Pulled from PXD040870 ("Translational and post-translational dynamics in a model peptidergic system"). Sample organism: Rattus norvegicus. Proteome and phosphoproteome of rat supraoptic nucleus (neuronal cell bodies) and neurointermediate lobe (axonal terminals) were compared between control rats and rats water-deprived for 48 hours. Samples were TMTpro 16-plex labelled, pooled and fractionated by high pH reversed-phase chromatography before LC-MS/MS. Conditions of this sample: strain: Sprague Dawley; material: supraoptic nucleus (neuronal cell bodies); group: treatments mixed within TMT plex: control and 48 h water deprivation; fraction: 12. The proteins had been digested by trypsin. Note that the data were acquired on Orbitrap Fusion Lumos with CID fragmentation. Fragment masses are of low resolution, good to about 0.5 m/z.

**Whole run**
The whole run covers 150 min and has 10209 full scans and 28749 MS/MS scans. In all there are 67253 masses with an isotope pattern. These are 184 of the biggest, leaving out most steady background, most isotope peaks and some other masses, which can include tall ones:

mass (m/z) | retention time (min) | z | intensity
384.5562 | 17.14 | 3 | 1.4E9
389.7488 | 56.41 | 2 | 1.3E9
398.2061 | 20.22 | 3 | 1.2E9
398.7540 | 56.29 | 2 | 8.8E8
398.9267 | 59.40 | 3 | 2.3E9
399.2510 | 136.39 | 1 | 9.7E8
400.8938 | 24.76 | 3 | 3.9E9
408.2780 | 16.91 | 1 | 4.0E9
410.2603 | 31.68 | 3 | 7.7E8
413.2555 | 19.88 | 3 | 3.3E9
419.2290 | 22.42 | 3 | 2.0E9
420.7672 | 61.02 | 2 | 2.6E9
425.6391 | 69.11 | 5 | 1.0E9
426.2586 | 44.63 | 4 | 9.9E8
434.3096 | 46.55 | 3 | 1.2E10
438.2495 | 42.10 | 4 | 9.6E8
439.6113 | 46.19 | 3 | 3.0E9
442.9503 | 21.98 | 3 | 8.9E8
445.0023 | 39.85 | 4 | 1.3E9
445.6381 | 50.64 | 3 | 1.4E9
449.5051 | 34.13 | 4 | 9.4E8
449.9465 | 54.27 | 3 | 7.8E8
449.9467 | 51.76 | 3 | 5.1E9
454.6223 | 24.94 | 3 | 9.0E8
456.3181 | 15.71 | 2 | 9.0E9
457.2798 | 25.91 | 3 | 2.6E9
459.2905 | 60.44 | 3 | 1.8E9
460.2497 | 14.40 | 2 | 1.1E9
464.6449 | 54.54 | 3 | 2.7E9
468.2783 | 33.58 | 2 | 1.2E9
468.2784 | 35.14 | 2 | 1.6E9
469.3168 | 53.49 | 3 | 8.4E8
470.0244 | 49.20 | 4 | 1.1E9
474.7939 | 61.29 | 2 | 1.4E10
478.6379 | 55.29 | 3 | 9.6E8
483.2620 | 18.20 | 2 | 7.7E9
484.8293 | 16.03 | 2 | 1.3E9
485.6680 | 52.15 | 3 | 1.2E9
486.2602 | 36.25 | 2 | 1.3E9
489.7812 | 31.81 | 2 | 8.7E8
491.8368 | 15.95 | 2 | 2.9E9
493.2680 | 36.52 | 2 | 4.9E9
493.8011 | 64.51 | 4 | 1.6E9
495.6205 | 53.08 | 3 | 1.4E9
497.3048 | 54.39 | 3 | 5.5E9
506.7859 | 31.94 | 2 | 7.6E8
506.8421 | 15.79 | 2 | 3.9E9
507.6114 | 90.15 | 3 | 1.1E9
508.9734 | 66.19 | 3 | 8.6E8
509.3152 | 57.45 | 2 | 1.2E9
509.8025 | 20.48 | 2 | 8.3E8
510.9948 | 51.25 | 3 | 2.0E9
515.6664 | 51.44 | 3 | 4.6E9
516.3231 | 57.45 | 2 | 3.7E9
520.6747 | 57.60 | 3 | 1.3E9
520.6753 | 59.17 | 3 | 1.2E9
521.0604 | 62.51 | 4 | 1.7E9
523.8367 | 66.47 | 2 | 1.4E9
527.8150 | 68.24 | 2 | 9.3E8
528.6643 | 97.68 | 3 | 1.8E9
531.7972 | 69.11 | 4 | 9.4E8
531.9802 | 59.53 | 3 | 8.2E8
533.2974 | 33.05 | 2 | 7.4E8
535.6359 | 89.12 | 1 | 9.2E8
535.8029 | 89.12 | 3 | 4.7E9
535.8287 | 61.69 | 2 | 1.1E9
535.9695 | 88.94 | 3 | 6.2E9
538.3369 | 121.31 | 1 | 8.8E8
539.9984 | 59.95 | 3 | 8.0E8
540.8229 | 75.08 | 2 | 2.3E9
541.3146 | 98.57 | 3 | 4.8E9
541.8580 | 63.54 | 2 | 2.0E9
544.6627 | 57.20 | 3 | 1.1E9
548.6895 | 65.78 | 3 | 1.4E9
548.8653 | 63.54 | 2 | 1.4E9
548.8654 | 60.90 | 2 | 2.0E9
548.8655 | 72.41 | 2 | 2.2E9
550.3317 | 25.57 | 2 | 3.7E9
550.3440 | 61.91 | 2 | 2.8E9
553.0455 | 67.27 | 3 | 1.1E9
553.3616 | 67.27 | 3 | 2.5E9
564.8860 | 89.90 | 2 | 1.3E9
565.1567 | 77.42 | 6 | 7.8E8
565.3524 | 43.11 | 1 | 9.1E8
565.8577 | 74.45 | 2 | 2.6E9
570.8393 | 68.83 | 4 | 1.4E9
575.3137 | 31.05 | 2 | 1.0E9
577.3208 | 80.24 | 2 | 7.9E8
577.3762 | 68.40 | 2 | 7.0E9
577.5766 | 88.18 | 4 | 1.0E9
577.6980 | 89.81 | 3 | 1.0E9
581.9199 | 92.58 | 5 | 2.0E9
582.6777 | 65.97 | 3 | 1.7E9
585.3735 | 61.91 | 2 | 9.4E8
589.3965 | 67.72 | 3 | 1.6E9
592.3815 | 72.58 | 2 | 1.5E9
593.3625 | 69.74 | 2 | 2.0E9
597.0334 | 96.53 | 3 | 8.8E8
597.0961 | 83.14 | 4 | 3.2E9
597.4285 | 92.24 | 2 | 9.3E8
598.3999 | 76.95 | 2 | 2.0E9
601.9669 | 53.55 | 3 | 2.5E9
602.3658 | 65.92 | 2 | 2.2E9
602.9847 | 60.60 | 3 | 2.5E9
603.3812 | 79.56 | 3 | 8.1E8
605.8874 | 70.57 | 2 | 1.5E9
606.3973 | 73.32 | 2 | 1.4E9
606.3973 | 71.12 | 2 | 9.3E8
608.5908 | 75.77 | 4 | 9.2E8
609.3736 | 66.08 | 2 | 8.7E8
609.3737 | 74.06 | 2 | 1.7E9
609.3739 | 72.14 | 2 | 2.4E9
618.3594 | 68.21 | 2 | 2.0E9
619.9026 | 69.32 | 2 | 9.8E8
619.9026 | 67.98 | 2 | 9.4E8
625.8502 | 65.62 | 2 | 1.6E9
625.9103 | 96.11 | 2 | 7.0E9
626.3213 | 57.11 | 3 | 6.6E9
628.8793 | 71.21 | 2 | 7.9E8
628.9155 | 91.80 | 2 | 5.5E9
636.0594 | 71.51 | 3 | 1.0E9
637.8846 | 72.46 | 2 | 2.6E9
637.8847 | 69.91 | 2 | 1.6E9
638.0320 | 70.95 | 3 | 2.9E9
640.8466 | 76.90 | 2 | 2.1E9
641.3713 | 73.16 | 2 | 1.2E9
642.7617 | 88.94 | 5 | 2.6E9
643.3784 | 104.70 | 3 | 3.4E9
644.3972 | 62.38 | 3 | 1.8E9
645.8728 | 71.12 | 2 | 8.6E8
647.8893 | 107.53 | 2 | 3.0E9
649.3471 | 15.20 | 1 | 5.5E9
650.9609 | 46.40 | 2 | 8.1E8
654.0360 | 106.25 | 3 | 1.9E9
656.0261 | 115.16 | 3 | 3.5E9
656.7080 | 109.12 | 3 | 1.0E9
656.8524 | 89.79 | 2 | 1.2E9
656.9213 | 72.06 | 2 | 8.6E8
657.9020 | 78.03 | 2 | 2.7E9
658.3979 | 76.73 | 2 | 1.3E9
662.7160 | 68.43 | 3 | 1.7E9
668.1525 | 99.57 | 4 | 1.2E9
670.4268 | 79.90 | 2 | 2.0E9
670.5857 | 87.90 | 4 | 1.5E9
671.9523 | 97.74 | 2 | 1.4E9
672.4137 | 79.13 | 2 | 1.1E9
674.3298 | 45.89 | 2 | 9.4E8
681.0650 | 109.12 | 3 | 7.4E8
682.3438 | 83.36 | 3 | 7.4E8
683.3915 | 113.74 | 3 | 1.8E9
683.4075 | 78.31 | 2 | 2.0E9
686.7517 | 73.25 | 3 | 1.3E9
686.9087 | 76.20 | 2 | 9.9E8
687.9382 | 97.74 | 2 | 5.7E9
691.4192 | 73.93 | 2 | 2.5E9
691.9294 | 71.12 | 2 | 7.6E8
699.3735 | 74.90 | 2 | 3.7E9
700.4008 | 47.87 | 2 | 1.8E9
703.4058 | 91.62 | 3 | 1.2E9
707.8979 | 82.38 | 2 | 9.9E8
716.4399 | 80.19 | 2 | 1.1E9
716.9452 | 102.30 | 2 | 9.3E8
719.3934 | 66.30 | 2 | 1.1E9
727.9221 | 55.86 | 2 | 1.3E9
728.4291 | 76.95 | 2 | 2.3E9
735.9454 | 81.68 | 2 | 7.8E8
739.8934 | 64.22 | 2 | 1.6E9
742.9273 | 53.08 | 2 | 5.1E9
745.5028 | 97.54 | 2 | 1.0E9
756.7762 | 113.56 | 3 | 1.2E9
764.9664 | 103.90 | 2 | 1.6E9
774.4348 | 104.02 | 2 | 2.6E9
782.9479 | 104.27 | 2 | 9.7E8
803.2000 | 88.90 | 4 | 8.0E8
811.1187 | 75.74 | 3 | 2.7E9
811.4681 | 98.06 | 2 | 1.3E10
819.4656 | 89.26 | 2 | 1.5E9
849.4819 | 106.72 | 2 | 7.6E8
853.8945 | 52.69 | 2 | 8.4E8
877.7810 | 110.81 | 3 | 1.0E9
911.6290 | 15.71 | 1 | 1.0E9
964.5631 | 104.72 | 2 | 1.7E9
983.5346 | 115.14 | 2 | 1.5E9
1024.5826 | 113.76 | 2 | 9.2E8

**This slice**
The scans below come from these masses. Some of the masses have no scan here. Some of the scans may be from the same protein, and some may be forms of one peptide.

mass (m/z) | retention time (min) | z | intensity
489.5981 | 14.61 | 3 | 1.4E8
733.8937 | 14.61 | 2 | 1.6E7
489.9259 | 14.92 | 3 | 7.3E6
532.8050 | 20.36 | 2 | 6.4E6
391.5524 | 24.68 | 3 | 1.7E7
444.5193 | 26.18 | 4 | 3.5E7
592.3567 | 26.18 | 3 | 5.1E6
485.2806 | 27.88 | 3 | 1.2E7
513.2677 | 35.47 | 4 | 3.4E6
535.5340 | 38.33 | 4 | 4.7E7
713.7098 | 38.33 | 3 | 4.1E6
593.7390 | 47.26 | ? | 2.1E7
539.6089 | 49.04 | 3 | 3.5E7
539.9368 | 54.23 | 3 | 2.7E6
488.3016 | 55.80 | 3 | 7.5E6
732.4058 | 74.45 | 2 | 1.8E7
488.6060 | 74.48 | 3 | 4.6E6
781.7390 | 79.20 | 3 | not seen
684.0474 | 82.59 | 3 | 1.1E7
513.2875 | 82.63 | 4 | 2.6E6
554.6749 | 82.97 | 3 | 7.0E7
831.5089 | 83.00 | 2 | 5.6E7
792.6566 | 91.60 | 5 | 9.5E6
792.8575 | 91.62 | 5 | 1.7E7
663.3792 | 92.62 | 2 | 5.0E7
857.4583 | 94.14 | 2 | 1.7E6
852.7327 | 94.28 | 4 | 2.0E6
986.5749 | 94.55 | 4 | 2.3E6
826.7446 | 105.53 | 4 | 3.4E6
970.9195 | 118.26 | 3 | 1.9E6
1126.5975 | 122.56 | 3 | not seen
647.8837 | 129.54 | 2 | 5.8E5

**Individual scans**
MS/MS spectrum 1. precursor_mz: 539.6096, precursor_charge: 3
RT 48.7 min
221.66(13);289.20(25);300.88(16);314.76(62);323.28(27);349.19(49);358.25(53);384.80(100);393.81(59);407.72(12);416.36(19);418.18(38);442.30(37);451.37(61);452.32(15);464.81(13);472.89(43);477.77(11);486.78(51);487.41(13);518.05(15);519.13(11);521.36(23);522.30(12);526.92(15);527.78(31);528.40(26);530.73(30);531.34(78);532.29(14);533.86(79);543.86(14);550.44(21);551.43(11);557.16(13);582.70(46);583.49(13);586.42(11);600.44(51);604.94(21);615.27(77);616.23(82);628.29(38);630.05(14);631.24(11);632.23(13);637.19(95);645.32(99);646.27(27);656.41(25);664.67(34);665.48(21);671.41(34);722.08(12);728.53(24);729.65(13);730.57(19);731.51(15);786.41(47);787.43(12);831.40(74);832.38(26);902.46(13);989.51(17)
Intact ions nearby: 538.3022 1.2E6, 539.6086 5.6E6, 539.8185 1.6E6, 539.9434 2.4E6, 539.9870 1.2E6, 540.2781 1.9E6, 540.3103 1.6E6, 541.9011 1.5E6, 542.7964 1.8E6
Ions assigned: 289.20 y2, 418.18 y3, 531.34 y4, 645.32 y5, 323.28 y5^2+, 831.40 y6, 416.36 y6^2+, 902.46 y7, 989.51 y8, 442.30 b1, 221.66 b1^2+, 628.29 b3, 314.76 b3^2+, 358.25 b4^2+, 786.41 b5, 393.81 b5^2+, 486.78 b6^2+, 543.86 b7^2+, 600.44 b8^2+, 664.67 b9^2+, 722.08 b10^2+, 477.77 b6-H2O^2+, 533.86 precursor-H2O^3+, 532.29 y4 isotope, 646.27 y5 isotope, 787.43 b5 isotope, 832.38 y6 isotope
Peptide call: (tmtpro)-HGESAWNLENR [99%]

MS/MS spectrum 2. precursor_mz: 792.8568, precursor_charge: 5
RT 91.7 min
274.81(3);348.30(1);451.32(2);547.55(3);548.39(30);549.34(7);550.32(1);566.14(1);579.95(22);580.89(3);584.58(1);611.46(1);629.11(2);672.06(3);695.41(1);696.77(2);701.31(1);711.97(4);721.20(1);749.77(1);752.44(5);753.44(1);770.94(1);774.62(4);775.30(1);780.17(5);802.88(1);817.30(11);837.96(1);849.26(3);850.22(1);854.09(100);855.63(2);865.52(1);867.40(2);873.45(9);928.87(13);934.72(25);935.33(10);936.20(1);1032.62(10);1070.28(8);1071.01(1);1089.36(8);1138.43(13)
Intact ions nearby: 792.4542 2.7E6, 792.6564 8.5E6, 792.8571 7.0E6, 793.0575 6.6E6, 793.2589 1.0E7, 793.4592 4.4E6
Ions assigned: 548.39 y2, 274.81 y2^2+, 579.95 y8^2+, 672.06 y10^2+, 873.45 b18^3+, 934.72 b20^3+, 1032.62 b23^3+, 1070.28 b24^3+, 1089.36 b25^3+, 928.87 b20-H2O^3+ or b20-NH3^3+, 1138.43 b26^3+ or a7, 549.34 y2 isotope
Peptide call: (tmtpro)-RGDHPWIPK(tmtpro)PVQIPATSQPSPPVLGM(ox)PK(tmtpro) as its M+1 isotope [85%]; anything else [15%]

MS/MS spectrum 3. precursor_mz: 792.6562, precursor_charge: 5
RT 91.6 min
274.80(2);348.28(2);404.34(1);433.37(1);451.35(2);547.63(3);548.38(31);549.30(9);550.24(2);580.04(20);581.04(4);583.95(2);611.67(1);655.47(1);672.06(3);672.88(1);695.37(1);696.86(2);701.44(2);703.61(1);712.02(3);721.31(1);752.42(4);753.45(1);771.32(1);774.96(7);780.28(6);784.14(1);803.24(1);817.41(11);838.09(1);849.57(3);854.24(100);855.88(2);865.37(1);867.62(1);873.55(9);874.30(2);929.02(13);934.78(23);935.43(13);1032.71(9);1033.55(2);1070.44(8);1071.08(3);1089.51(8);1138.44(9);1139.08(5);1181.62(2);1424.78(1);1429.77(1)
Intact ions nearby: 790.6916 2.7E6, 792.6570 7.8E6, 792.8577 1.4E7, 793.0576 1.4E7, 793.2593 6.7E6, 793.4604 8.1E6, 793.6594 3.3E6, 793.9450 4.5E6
Ions assigned: 548.38 y2, 274.80 y2^2+, 580.04 y8^2+, 672.06 y10^2+, 873.55 b18^3+, 934.78 b20^3+, 1032.71 b23^3+, 1070.44 b24^3+, 849.57 b5-H2O, 929.02 b20-NH3^3+ or b20-H2O^3+, 1138.44 b26^3+ or a7, 549.30 y2 isotope
Peptide call: (tmtpro)-RGDHPWIPK(tmtpro)PVQIPATSQPSPPVLGM(ox)PK(tmtpro) [90%]

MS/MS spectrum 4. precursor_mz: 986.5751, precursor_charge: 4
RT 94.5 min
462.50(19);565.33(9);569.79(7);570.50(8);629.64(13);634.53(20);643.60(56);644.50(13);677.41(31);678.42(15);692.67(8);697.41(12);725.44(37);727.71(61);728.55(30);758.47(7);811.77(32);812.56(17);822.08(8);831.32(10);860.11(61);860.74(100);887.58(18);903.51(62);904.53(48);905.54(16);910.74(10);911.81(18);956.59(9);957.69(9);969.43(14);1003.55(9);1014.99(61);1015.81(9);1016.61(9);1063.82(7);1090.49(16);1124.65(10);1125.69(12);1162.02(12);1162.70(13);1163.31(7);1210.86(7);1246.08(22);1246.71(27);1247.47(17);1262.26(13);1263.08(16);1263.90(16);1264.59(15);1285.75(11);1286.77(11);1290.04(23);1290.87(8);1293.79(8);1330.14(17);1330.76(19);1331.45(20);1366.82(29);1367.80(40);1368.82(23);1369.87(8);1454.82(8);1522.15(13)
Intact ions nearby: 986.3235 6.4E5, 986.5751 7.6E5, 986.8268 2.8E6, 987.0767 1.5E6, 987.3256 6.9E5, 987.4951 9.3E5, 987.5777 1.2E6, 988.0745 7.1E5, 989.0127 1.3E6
Ions assigned: 677.41 y3, 903.51 y5, 1366.82 y10, 1162.02 y16^2+, 1246.08 y18^2+, 1330.14 y20^2+, 462.50 b3^2+, 569.79 b5^2+, 1285.75 b6, 643.60 b6^2+, 727.71 b8^2+, 811.77 b10^2+, 910.74 b12^2+, 860.11 b11^2+ or b16^3+, 678.42 y3 isotope
Peptide call: (tmtpro)-AK(tmtpro)DQSFPAPAPTPLK(tmtpro)DPGPVIPEPEK(tmtpro) [90%]

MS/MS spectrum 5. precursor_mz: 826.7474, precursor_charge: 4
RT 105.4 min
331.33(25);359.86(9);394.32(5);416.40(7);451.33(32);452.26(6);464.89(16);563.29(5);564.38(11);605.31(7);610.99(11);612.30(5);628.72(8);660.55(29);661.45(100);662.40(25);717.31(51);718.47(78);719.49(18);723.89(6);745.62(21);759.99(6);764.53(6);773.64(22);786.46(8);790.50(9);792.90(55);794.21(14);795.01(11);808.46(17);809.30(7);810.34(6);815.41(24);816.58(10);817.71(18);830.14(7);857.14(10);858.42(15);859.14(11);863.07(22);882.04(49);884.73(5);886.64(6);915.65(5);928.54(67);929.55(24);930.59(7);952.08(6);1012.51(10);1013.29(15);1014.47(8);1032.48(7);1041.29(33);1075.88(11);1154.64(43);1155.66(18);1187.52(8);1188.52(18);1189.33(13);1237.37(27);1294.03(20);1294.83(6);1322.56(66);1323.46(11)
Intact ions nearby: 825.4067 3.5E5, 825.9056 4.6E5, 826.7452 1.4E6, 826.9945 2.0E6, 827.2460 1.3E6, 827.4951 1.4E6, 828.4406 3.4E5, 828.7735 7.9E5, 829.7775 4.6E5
Ions assigned: 451.33 y1, 564.38 y2, 661.45 y3, 331.33 y3^2+, 718.47 y4, 359.86 y4^2+, 416.40 y5^2+, 1075.88 y15^2+, 1188.52 y17^2+, 792.90 y17^3+, 605.31 b3, 815.41 b5, 928.54 b6, 464.89 b6^2+, 1154.64 b8, 1012.51 b13^2+, 1041.29 b14^2+, 1187.52 b17^2+, 1237.37 b18^2+, 1294.03 b19^2+, 1322.56 b20^2+, 882.04 b11-H2O^2+, 452.26 y1 isotope, 662.40 y3 isotope, 719.49 y4 isotope, 816.58 b5 isotope, 929.55 b6 isotope, 1155.66 b8 isotope
Peptide call: (tmtpro)-DQGPILPEPPK(tmtpro)N(deam)QGPPVVLGPIK(tmtpro) [75%]; (tmtpro)-DQGPILPEPPK(tmtpro)NQ(deam)GPPVVLGPIK(tmtpro) [15%]
The doubt is over which residue is modified.

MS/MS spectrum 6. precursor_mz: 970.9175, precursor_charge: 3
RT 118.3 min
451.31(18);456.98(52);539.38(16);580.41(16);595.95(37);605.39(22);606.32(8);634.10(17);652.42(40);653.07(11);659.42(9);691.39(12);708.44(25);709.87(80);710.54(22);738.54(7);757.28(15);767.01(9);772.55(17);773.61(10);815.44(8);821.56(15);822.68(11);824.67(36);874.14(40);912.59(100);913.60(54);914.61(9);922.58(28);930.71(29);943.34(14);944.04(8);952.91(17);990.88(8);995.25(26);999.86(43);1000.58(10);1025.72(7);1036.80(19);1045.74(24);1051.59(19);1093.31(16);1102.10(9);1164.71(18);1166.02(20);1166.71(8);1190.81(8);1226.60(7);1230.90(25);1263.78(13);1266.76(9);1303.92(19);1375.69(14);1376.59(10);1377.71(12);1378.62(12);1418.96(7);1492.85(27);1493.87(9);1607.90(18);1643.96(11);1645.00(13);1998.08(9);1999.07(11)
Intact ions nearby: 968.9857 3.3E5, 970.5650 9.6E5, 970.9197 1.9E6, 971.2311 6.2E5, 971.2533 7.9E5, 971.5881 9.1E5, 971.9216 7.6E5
Ions assigned: 451.31 y1, 580.41 y2, 708.44 y3, 821.56 y4, 922.58 y5, 1051.59 y6, 1164.71 y7, 1263.78 y8, 1492.85 y11, 1607.90 y12, 539.38 b4^2+, 1190.81 b5, 595.95 b5^2+, 1303.92 b6, 652.42 b6^2+, 1418.96 b7, 767.01 b9^2+, 824.67 b10^2+, 874.14 b11^2+, 930.71 b12^2+, 995.25 b13^2+, 1045.74 b14^2+, 1102.10 b15^2+, 1230.90 b17^2+, 691.39 y3-NH3, 1036.80 b14-H2O^2+, 1093.31 b15-H2O^2+, 1493.87 y11 isotope
Peptide call: (tmtpro)-K(tmtpro)VQLLLN(deam)GGDVLETLQEK(tmtpro) [99%]

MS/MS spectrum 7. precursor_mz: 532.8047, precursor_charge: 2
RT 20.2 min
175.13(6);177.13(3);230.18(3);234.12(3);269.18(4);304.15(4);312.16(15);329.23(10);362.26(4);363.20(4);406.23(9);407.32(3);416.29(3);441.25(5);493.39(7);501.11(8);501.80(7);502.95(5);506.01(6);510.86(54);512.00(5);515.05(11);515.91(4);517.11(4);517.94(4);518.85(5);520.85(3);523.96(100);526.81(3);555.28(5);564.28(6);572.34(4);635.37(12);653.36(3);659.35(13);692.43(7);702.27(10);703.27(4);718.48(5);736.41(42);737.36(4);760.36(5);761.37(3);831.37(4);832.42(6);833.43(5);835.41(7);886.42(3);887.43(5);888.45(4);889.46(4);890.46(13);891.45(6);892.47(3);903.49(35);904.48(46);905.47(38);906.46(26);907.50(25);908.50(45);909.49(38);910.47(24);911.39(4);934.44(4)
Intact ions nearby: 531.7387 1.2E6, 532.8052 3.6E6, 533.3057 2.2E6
Ions assigned: 175.13 y1, 329.23 y3, 501.11 y5, 572.34 y6, 659.35 y7, 406.23 b1, 493.39 b2, 564.28 b3, 635.37 b4, 736.41 b5, 890.46 b7, 312.16 y3-NH3, 555.28 y6-NH3, 718.48 b5-H2O, 523.96 precursor-H2O^2+, 407.32 b1 isotope, 737.36 b5 isotope, 891.45 b7 isotope
Peptide call: (tmtpro)-TSAATPGR [99%]

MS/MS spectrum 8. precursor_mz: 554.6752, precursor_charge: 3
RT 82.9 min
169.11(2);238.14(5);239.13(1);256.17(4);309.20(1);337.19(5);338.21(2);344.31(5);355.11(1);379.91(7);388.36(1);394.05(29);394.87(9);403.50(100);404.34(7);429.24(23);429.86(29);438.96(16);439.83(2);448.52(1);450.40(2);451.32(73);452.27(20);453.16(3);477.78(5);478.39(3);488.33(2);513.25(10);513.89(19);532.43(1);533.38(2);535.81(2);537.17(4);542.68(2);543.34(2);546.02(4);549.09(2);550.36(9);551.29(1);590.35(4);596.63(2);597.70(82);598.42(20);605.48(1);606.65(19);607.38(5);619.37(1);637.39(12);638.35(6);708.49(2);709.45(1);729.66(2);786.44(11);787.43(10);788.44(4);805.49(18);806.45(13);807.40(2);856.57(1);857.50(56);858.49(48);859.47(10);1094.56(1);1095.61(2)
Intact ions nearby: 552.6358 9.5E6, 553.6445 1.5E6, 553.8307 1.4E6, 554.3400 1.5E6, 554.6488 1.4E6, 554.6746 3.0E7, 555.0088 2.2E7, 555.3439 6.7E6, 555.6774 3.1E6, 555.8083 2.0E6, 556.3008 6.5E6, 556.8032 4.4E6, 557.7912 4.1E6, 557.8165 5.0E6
Ions assigned: 451.32 y1, 550.36 y2, 637.39 y3, 708.49 y4, 805.49 y5, 403.50 y5^2+, 438.96 y6^2+, 488.33 y7^2+, 590.35 b3, 786.44 b5, 394.05 b5^2+, 857.50 b6, 429.24 b6^2+, 477.78 b7^2+, 513.25 b8^2+, 606.65 b10^2+, 597.70 b10-H2O^2+, 452.27 y1 isotope, 551.29 y2 isotope, 638.35 y3 isotope, 709.45 y4 isotope
Peptide call: (tmtpro)-DLGPVAPASVK(tmtpro) [99%]

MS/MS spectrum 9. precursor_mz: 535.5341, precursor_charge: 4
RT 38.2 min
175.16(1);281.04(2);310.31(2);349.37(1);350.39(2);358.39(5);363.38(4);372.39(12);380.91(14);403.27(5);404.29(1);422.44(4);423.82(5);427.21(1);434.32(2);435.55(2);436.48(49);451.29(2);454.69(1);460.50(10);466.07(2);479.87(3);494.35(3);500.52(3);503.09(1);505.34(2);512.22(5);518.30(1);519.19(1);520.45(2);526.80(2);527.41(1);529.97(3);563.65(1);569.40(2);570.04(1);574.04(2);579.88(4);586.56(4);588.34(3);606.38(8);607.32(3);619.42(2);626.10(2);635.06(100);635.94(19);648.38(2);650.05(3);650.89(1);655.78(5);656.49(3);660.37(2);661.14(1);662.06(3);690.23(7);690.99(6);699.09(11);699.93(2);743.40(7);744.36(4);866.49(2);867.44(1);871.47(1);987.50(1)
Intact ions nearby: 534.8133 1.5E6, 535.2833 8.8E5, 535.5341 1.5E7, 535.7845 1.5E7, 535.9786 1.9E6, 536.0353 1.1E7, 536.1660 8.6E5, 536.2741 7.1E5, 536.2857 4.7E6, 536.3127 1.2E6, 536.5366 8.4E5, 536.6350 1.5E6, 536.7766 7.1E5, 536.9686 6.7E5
Ions assigned: 403.27 y3, 529.97 y9^2+, 586.56 y10^2+, 635.06 y11^2+, 699.09 y12^2+, 434.32 b1, 606.38 b3, 743.40 b4, 372.39 b4^2+, 436.48 b5^2+, 588.34 b3-H2O, 460.50 y12-H2O^3+ or b10-NH3^3+, 404.29 y3 isotope, 607.32 b3 isotope
Peptide call: (tmtpro)-EATHQPLGTRPEDVER [99%]

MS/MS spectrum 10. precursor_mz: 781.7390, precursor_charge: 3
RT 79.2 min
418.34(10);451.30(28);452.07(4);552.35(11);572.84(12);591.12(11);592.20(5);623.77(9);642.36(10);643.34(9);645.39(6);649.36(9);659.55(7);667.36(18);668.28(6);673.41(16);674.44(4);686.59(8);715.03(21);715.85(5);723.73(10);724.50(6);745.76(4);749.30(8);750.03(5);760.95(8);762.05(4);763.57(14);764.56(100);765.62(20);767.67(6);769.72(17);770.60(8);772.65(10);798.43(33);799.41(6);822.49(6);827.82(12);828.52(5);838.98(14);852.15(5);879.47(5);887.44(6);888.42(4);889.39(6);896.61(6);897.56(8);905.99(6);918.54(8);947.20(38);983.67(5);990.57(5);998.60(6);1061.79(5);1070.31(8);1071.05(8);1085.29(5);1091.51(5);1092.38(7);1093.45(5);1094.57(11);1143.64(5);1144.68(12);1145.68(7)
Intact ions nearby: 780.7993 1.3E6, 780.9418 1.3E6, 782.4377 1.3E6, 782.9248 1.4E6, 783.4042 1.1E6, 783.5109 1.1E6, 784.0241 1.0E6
Ions assigned: 451.30 y1, 552.35 y2, 667.36 y3, 798.43 y4, 897.56 y5, 998.60 y6, 828.52 y12^2+, 623.77 b9^2+, 673.41 b10^2+, 723.73 b11^2+, 838.98 b13^2+, 896.61 b14^2+, 947.20 b15^2+, 649.36 y3-H2O, 879.47 y5-H2O, 715.03 b11-H2O^2+, 764.56 b12-H2O^2+, 887.44 b14-H2O^2+, 668.28 y3 isotope, 799.41 y4 isotope
Peptide call: (tmtpro)-QASPGEQEDVTVMDTK(tmtpro) [99%]

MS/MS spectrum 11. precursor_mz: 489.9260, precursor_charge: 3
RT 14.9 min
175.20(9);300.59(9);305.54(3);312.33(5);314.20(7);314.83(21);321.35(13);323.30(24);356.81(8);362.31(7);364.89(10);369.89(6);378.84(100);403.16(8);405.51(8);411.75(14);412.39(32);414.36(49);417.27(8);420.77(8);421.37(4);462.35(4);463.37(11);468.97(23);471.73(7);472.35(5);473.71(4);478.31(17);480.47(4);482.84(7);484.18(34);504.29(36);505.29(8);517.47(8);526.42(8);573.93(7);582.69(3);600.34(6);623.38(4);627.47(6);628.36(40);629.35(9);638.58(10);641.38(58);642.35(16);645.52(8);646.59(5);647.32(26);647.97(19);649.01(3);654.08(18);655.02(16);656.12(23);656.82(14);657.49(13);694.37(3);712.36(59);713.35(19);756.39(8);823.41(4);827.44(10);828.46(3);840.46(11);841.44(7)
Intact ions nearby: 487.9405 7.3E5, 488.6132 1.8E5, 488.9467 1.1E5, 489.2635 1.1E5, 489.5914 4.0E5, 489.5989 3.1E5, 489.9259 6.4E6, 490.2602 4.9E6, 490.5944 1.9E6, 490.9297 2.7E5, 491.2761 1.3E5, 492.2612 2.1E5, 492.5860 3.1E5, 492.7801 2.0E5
Ions assigned: 175.20 y1, 417.27 y3, 504.29 y4, 641.38 y5, 321.35 y5^2+, 712.36 y6, 356.81 y6^2+, 840.46 y7, 420.77 y7^2+, 362.31 b1, 628.36 b3, 314.83 b3^2+, 756.39 b4, 378.84 b4^2+, 827.44 b5, 414.36 b5^2+, 482.84 b6^2+, 526.42 b7^2+, 647.32 b9^2+, 623.38 y5-H2O, 694.37 y6-H2O, 823.41 y7-NH3, 411.75 y7-H2O^2+, 517.47 b7-H2O^2+, 638.58 b9-H2O^2+, 463.37 a2, 600.34 a3, 484.18 precursor-H2O^3+, 505.29 y4 isotope, 629.35 b3 isotope, 642.35 y5 isotope, 713.35 y6 isotope, 828.46 b5 isotope, 841.44 y7 isotope
Peptide call: (tmtpro)-GQ(deam)HQAHSLER [75%]; (tmtpro)-GQHQ(deam)AHSLER [20%]
The doubt is over which residue is modified.

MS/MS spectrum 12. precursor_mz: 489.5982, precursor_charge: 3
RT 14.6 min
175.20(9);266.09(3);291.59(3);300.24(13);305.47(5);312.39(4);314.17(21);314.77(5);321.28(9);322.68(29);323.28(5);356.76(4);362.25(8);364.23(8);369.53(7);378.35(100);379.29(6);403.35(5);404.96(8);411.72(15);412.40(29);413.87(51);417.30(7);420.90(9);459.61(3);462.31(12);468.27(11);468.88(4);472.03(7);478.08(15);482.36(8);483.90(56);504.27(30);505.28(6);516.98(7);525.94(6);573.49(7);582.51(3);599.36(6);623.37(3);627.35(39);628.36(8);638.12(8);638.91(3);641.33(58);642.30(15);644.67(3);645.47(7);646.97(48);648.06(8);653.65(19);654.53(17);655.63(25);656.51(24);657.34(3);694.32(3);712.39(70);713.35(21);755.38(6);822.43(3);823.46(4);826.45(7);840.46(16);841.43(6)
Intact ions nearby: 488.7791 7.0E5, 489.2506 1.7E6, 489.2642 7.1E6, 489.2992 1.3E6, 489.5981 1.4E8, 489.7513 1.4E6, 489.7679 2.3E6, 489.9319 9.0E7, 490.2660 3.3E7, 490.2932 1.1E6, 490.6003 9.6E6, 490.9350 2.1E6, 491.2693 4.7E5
Ions assigned: 175.20 y1, 417.30 y3, 504.27 y4, 641.33 y5, 321.28 y5^2+, 712.39 y6, 356.76 y6^2+, 840.46 y7, 420.90 y7^2+, 362.25 b1, 627.35 b3, 314.17 b3^2+, 755.38 b4, 378.35 b4^2+, 826.45 b5, 413.87 b5^2+, 482.36 b6^2+, 525.94 b7^2+, 582.51 b8^2+, 646.97 b9^2+, 623.37 y5-H2O, 694.32 y6-H2O, 822.43 y7-H2O, 411.72 y7-H2O^2+, 404.96 b5-H2O^2+, 462.31 a2, 599.36 a3, 483.90 precursor-H2O^3+, 505.28 y4 isotope, 628.36 b3 isotope, 642.30 y5 isotope, 713.35 y6 isotope, 841.43 y7 isotope
Peptide call: (tmtpro)-GQHQAHSLER [99%]

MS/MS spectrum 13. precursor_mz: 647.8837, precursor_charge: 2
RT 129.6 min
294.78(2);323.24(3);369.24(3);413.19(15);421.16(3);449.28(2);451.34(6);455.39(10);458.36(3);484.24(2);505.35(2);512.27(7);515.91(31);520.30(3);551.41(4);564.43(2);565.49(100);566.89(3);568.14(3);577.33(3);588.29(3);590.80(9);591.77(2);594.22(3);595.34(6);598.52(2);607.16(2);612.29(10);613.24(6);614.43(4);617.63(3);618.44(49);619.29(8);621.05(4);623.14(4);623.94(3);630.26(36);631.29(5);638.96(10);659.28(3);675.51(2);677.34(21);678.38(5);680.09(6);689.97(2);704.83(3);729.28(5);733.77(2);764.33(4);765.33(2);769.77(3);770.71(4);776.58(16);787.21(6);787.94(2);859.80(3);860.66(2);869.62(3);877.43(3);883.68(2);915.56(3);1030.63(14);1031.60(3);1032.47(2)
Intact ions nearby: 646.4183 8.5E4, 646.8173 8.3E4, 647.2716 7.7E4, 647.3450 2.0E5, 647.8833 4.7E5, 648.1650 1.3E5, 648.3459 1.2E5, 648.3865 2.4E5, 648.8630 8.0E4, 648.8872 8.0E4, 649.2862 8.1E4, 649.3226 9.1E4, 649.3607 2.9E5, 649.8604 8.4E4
Ions assigned: nothing assigned
Peptide call: unidentified

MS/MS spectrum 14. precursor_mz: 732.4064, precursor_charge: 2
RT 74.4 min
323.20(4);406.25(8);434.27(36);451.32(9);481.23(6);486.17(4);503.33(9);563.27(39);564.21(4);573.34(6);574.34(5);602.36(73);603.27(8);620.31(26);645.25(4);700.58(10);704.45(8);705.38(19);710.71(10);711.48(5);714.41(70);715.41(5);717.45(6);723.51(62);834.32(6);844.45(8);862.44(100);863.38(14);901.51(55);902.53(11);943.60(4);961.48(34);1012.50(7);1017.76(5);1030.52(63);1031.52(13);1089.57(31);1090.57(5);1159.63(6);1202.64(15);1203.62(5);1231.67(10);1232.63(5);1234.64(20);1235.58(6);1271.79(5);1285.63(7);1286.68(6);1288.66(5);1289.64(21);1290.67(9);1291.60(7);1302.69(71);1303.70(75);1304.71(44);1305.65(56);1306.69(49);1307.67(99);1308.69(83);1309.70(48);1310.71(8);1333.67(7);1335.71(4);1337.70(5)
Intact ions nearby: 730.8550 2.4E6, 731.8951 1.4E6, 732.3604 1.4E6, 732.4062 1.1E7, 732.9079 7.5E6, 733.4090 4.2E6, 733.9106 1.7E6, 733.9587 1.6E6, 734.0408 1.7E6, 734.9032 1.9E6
Ions assigned: 503.33 y4, 602.36 y5, 844.45 y7, 901.51 y8, 451.32 y8^2+, 1030.52 y9, 434.27 b1, 563.27 b2, 620.31 b3, 862.44 b5, 961.48 b6, 1089.57 b7, 1202.64 b8, 1289.64 b9, 486.17 y4-NH3, 714.41 y6-NH3, 1012.50 y9-H2O, 943.60 b6-H2O, 1271.79 b9-H2O, 406.25 a1, 705.38 a4, 723.51 precursor-H2O^2+, 564.21 b2 isotope, 603.27 y5 isotope, 863.38 b5 isotope, 902.53 y8 isotope, 1031.52 y9 isotope, 1090.57 b7 isotope, 1203.62 b8 isotope, 1290.67 b9 isotope
Peptide call: (tmtpro)-EEGLEVQISR [99%]

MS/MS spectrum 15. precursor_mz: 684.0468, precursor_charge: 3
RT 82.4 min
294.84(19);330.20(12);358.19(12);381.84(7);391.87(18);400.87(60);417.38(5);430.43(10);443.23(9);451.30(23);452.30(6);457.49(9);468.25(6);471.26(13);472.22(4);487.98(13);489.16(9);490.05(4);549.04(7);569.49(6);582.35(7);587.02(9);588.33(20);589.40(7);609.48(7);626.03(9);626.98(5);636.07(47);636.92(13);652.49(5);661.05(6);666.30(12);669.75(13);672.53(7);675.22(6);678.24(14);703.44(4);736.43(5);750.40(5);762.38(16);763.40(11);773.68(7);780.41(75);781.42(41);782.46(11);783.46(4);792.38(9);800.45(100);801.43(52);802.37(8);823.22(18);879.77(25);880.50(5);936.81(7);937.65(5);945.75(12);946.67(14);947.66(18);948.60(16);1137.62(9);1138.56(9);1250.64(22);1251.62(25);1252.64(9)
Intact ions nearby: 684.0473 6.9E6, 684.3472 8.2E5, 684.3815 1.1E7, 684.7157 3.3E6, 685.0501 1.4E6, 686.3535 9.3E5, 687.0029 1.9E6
Ions assigned: 451.30 y1, 588.33 y2, 294.84 y2^2+, 703.44 y3, 800.45 y4, 400.87 y4^2+, 457.49 y5^2+, 636.07 y8^2+, 468.25 b1, 582.35 b3, 780.41 b5, 487.98 b7^2+, 1137.62 b8, 569.49 b8^2+, 1250.64 b9, 626.03 b9^2+, 762.38 b5-H2O, 430.43 b6-H2O^2+, 678.24 precursor-H2O^3+, 452.30 y1 isotope, 589.40 y2 isotope, 781.42 b5 isotope, 801.43 y4 isotope
Peptide call: (tmtpro)-YGGPTPPYIPN(deam)HK(tmtpro) [98%]

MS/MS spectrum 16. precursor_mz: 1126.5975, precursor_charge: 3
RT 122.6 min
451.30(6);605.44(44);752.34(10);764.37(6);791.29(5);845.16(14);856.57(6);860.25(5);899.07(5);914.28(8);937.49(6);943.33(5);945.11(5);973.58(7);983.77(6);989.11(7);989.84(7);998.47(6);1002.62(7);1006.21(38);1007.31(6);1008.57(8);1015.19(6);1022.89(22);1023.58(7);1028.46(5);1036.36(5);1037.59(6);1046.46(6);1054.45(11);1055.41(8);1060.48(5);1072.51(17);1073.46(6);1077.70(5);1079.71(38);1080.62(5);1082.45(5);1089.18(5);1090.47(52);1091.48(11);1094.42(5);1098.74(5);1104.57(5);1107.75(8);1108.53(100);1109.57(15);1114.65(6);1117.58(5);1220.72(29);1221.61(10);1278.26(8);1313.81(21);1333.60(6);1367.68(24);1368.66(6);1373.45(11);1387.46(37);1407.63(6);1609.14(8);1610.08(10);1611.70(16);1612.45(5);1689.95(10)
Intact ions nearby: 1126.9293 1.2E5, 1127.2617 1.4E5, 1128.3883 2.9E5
Ions assigned: 451.30 y1, 605.44 y3, 752.34 y4, 937.49 y6, 1220.72 y8, 1333.60 y9, 1006.21 y15^2+, 764.37 b5, 1367.68 b11, 945.11 b15^2+, 973.58 b16^2+, 1022.89 b17^2+, 1079.71 b18^2+, 1278.26 b21^2+, 1313.81 b22^2+, 1387.46 b23^2+, 1054.45 y16-H2O^2+, 1090.47 y17-H2O^2+ or y17-NH3^2+, 1221.61 y8 isotope, 1368.66 b11 isotope
Peptide call: (tmtpro)-TSASIGSLC(cam)ADARMYGVLPWNAFPGK(tmtpro) [99%]

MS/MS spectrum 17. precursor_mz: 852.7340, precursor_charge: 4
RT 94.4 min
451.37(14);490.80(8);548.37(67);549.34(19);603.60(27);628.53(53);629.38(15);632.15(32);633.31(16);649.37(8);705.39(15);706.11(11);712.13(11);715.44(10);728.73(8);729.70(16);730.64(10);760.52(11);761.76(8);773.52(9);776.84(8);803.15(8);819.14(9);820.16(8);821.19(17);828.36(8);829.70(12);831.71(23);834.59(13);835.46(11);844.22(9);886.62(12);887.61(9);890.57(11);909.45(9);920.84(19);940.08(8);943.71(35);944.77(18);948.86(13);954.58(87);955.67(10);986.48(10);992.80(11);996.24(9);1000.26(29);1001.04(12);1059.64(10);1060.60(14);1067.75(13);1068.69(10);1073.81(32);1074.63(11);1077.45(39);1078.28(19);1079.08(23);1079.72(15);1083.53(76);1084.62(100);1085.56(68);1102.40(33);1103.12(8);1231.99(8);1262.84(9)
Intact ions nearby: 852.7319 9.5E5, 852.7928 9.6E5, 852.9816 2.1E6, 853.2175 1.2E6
Ions assigned: 451.37 y1, 548.37 y2, 490.80 y3^2+, 603.60 y5^2+, 1262.84 y6, 632.15 y6^2+, 819.14 y9^2+, 1077.45 y14^2+, 1231.99 y17^2+, 992.80 y21^3+, 628.53 b8^2+, 829.70 b12^2+, 886.62 b13^2+, 943.71 b14^2+, 1000.26 b15^2+, 1073.81 b16^2+, 1102.40 b17^2+, 954.58 b20^3+, 549.34 y2 isotope
Peptide call: (tmtpro)-QTQQRPPDMSALNNLFGPQK(tmtpro)PK(tmtpro) [99%]

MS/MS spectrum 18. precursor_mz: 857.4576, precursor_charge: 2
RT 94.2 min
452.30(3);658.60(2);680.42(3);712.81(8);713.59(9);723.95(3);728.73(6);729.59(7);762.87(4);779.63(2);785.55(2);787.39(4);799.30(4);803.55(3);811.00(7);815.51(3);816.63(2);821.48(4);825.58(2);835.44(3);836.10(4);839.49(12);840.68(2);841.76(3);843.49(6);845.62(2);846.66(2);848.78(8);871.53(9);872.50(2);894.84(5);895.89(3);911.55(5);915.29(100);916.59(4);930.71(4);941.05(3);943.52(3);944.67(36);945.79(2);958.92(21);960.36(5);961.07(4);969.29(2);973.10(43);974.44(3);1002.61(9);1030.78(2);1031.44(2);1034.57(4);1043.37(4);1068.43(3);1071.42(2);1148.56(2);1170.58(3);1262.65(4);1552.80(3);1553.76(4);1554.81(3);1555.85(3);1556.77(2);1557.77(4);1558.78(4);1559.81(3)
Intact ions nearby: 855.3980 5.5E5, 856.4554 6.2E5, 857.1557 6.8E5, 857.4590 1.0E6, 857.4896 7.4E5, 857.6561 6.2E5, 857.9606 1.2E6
Ions assigned: 871.53 y8, 1034.57 y9, 1148.56 y10, 1262.65 y11, 452.30 b1, 680.42 b3, 843.49 b4, 1071.42 b6, 1170.58 b7, 825.58 b4-H2O, 815.51 a4, 848.78 precursor-H2O^2+, 872.50 y8 isotope
Peptide call: (tmtpro)-FNNYPMVLGAQR [90%]

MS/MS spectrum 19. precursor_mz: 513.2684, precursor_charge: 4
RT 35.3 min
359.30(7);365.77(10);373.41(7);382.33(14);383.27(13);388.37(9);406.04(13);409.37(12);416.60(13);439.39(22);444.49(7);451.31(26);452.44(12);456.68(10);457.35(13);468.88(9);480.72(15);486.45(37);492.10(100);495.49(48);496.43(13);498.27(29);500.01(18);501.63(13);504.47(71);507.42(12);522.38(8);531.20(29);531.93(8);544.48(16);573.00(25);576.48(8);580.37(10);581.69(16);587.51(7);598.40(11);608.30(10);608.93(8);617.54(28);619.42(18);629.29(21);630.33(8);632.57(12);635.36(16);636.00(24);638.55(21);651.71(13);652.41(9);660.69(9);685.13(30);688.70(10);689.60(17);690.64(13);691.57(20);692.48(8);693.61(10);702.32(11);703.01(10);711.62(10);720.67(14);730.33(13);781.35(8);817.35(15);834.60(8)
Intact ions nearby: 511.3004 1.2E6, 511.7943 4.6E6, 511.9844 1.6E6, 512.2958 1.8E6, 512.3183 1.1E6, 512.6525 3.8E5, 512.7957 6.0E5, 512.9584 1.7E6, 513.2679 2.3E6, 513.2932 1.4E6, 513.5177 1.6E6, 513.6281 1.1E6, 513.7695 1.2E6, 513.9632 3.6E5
Ions assigned: 498.27 y4, 629.29 y5, 730.33 y6, 817.35 y7, 495.49 y9^2+, 587.51 y11^2+, 617.54 b9^2+, 711.62 b11^2+, 834.60 b13^2+, 486.45 y9-H2O^2+, 630.33 y5 isotope
Peptide call: HGSK(tmtpro)YLATASTMDHAR [99%]

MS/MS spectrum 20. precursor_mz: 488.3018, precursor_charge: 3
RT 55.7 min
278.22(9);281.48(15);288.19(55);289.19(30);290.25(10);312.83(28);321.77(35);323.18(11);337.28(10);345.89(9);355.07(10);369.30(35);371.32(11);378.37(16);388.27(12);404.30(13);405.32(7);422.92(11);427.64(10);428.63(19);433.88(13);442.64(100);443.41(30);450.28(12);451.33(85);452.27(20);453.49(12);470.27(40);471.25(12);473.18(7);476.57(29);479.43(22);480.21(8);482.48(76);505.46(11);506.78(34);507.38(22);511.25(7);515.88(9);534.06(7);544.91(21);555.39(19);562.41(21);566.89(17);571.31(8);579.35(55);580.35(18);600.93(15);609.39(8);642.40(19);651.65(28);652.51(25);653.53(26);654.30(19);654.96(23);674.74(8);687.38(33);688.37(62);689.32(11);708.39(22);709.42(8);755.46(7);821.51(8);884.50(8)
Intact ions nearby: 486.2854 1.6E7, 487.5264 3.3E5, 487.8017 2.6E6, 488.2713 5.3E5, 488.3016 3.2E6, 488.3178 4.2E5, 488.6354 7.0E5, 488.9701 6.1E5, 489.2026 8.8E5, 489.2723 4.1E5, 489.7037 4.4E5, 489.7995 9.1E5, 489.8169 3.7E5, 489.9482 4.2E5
Ions assigned: 451.33 y1, 579.35 y2, 708.39 y3, 821.51 y4, 511.25 y6^2+, 555.39 b2, 278.22 b2^2+, 642.40 b3, 321.77 b3^2+, 755.46 b4, 378.37 b4^2+, 884.50 b5, 442.64 b5^2+, 506.78 b6^2+, 369.30 b4-H2O^2+, 482.48 precursor-H2O^3+, 452.27 y1 isotope, 580.35 y2 isotope, 709.42 y3 isotope
Peptide call: (tmtpro)-HLSLEQK(tmtpro) [99%]

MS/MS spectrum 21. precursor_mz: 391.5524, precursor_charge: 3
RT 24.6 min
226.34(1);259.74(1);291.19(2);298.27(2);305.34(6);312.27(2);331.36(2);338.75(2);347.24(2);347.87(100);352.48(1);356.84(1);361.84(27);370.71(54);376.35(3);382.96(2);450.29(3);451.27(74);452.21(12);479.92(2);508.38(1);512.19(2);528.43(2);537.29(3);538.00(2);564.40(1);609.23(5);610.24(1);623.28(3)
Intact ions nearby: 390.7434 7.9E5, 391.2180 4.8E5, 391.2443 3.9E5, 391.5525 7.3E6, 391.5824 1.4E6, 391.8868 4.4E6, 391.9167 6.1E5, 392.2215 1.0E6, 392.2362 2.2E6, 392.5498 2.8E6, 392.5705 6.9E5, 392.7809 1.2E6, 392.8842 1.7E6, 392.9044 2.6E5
Ions assigned: nothing assigned
Peptide call: no reliable match

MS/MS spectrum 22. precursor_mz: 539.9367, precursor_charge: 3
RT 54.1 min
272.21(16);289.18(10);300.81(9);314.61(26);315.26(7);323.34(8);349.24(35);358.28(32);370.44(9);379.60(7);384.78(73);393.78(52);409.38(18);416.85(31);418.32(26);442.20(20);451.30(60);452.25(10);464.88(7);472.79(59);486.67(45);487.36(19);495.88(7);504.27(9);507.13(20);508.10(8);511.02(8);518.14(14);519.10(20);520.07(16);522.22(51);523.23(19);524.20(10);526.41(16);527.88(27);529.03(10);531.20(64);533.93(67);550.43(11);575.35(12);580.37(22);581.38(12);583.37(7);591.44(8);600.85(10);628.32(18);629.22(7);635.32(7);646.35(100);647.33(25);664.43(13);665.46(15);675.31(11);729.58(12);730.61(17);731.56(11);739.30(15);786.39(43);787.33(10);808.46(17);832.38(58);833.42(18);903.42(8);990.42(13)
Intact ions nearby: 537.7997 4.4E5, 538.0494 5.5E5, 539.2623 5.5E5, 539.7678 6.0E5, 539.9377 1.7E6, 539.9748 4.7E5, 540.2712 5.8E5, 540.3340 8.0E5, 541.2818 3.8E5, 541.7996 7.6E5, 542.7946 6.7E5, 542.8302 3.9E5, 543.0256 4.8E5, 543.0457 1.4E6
Against scan 1, the neutral mass is about 0.98 Da heavier. Recurring here: that scan's b5, b5^2+, b6^2+, b8^2+, y2, y3, y4 and y6^2+.
Ions assigned: 289.18 y2, 418.32 y3, 531.20 y4, 646.35 y5, 832.38 y6, 416.85 y6^2+, 903.42 y7, 990.42 y8, 495.88 y8^2+, 442.20 b1, 628.32 b3, 358.28 b4^2+, 786.39 b5, 393.78 b5^2+, 486.67 b6^2+, 600.85 b8^2+, 665.46 b9^2+, 384.78 b5-H2O^2+, 314.61 b3^2+ or y5-H2O^2+, 533.93 precursor-H2O^3+, 629.22 b3 isotope, 647.33 y5 isotope, 787.33 b5 isotope, 833.42 y6 isotope
Peptide call: (tmtpro)-HGESAWN(deam)LENR [99%]

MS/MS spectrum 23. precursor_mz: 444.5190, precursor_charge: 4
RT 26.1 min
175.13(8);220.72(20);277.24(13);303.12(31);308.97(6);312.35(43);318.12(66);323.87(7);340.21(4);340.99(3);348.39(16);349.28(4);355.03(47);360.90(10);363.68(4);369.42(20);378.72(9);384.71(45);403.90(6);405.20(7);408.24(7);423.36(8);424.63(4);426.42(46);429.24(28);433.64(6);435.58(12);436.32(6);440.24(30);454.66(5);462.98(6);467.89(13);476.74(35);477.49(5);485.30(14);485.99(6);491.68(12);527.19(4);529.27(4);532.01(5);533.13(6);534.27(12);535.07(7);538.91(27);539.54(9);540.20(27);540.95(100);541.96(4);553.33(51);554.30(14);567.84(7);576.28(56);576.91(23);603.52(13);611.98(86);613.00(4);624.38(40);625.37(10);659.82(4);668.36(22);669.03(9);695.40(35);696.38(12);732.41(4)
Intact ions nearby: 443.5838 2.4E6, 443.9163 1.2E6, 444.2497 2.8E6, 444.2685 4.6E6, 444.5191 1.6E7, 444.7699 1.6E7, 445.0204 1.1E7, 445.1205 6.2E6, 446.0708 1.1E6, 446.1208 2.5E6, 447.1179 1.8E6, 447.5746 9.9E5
Ions assigned: 175.13 y1, 303.12 y2, 440.24 y3, 220.72 y3^2+, 553.33 y4, 277.24 y4^2+, 624.38 y5, 695.40 y6, 348.39 y6^2+, 462.98 y8^2+, 369.42 b1^2+, 426.42 b2^2+, 476.74 b3^2+, 540.95 b4^2+, 576.28 b5^2+, 611.98 b6^2+, 668.36 b7^2+, 554.30 y4 isotope, 625.37 y5 isotope, 696.38 y6 isotope
Peptide call: (tmtpro)-K(tmtpro)NTQAALHQR [99%]

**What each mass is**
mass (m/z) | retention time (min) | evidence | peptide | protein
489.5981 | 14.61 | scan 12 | (tmtpro)-GQHQAHSLER | Plp1
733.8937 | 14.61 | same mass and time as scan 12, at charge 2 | (tmtpro)-GQHQAHSLER | Plp1
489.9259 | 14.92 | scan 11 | (tmtpro)-GQ(deam)HQAHSLER (site uncertain) | Plp1
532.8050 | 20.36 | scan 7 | (tmtpro)-TSAATPGR | Abhd17a
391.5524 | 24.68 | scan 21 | unknown | -
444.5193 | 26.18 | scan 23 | (tmtpro)-K(tmtpro)NTQAALHQR | Eea1
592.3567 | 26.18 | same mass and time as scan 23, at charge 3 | (tmtpro)-K(tmtpro)NTQAALHQR | Eea1
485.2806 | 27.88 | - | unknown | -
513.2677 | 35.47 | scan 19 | HGSK(tmtpro)YLATASTMDHAR | Mbp
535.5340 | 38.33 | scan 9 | (tmtpro)-EATHQPLGTRPEDVER | Mapt
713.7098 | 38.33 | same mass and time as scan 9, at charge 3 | (tmtpro)-EATHQPLGTRPEDVER | Mapt
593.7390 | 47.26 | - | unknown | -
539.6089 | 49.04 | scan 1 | (tmtpro)-HGESAWNLENR | Pgam1
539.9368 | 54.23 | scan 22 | (tmtpro)-HGESAWN(deam)LENR | Pgam1
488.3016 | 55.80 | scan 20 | (tmtpro)-HLSLEQK(tmtpro) | Eea1
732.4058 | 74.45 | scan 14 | (tmtpro)-EEGLEVQISR | Necab2
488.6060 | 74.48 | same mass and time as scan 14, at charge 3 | (tmtpro)-EEGLEVQISR | Necab2
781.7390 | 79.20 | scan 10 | (tmtpro)-QASPGEQEDVTVMDTK(tmtpro) | Itpr2
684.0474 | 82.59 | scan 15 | (tmtpro)-YGGPTPPYIPN(deam)HK(tmtpro) | Necab2
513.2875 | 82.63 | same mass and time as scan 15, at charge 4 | (tmtpro)-YGGPTPPYIPN(deam)HK(tmtpro) | Necab2
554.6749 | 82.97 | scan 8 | (tmtpro)-DLGPVAPASVK(tmtpro) | Map6
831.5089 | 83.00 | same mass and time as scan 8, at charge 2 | (tmtpro)-DLGPVAPASVK(tmtpro) | Map6
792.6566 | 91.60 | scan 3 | (tmtpro)-RGDHPWIPK(tmtpro)PVQIPATSQPSPPVLGM(ox)PK(tmtpro) | Map6
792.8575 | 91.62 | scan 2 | (tmtpro)-RGDHPWIPK(tmtpro)PVQIPATSQPSPPVLGM(ox)PK(tmtpro) as its M+1 isotope | Map6
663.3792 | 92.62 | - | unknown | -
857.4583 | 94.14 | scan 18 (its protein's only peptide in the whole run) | (tmtpro)-FNNYPMVLGAQR | Trim21 (rests on one peptide)
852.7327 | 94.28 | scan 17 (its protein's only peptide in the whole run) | (tmtpro)-QTQQRPPDMSALNNLFGPQK(tmtpro)PK(tmtpro) | Scyl2 (rests on one peptide)
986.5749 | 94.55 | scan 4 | (tmtpro)-AK(tmtpro)DQSFPAPAPTPLK(tmtpro)DPGPVIPEPEK(tmtpro) | Map6
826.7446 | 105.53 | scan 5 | (tmtpro)-DQGPILPEPPK(tmtpro)N(deam)QGPPVVLGPIK(tmtpro) (site uncertain) | Map6
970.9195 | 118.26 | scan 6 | (tmtpro)-K(tmtpro)VQLLLN(deam)GGDVLETLQEK(tmtpro) | Gclc
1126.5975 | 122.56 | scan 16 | (tmtpro)-TSASIGSLC(cam)ADARMYGVLPWNAFPGK(tmtpro) | Plp1
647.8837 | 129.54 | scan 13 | unknown | -

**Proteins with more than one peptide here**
- Scans 2, 3, 4, 5 and 8: 4 peptides of Microtubule-associated protein 6 (Map6, Q63560). These scans cover residues 166-193, 701-711, 754-779 and 864-886 of its 952 residues.
- Scans 11, 12 and 16: 2 peptides of Myelin proteolipid protein (Plp1, P60203). These scans cover residues 128-137 and 193-218 of its 277 residues.
- Scans 14 and 15: 2 peptides of N-terminal EF-hand calcium-binding protein 2 (Necab2, F1LQY6). These scans cover residues 217-229 and 248-257 of its 389 residues.
- Scans 20 and 23: 2 peptides of Early endosome antigen 1 (Eea1, A0A8I6AIN6). These scans cover residues 480-489 and 865-871 of its 1558 residues.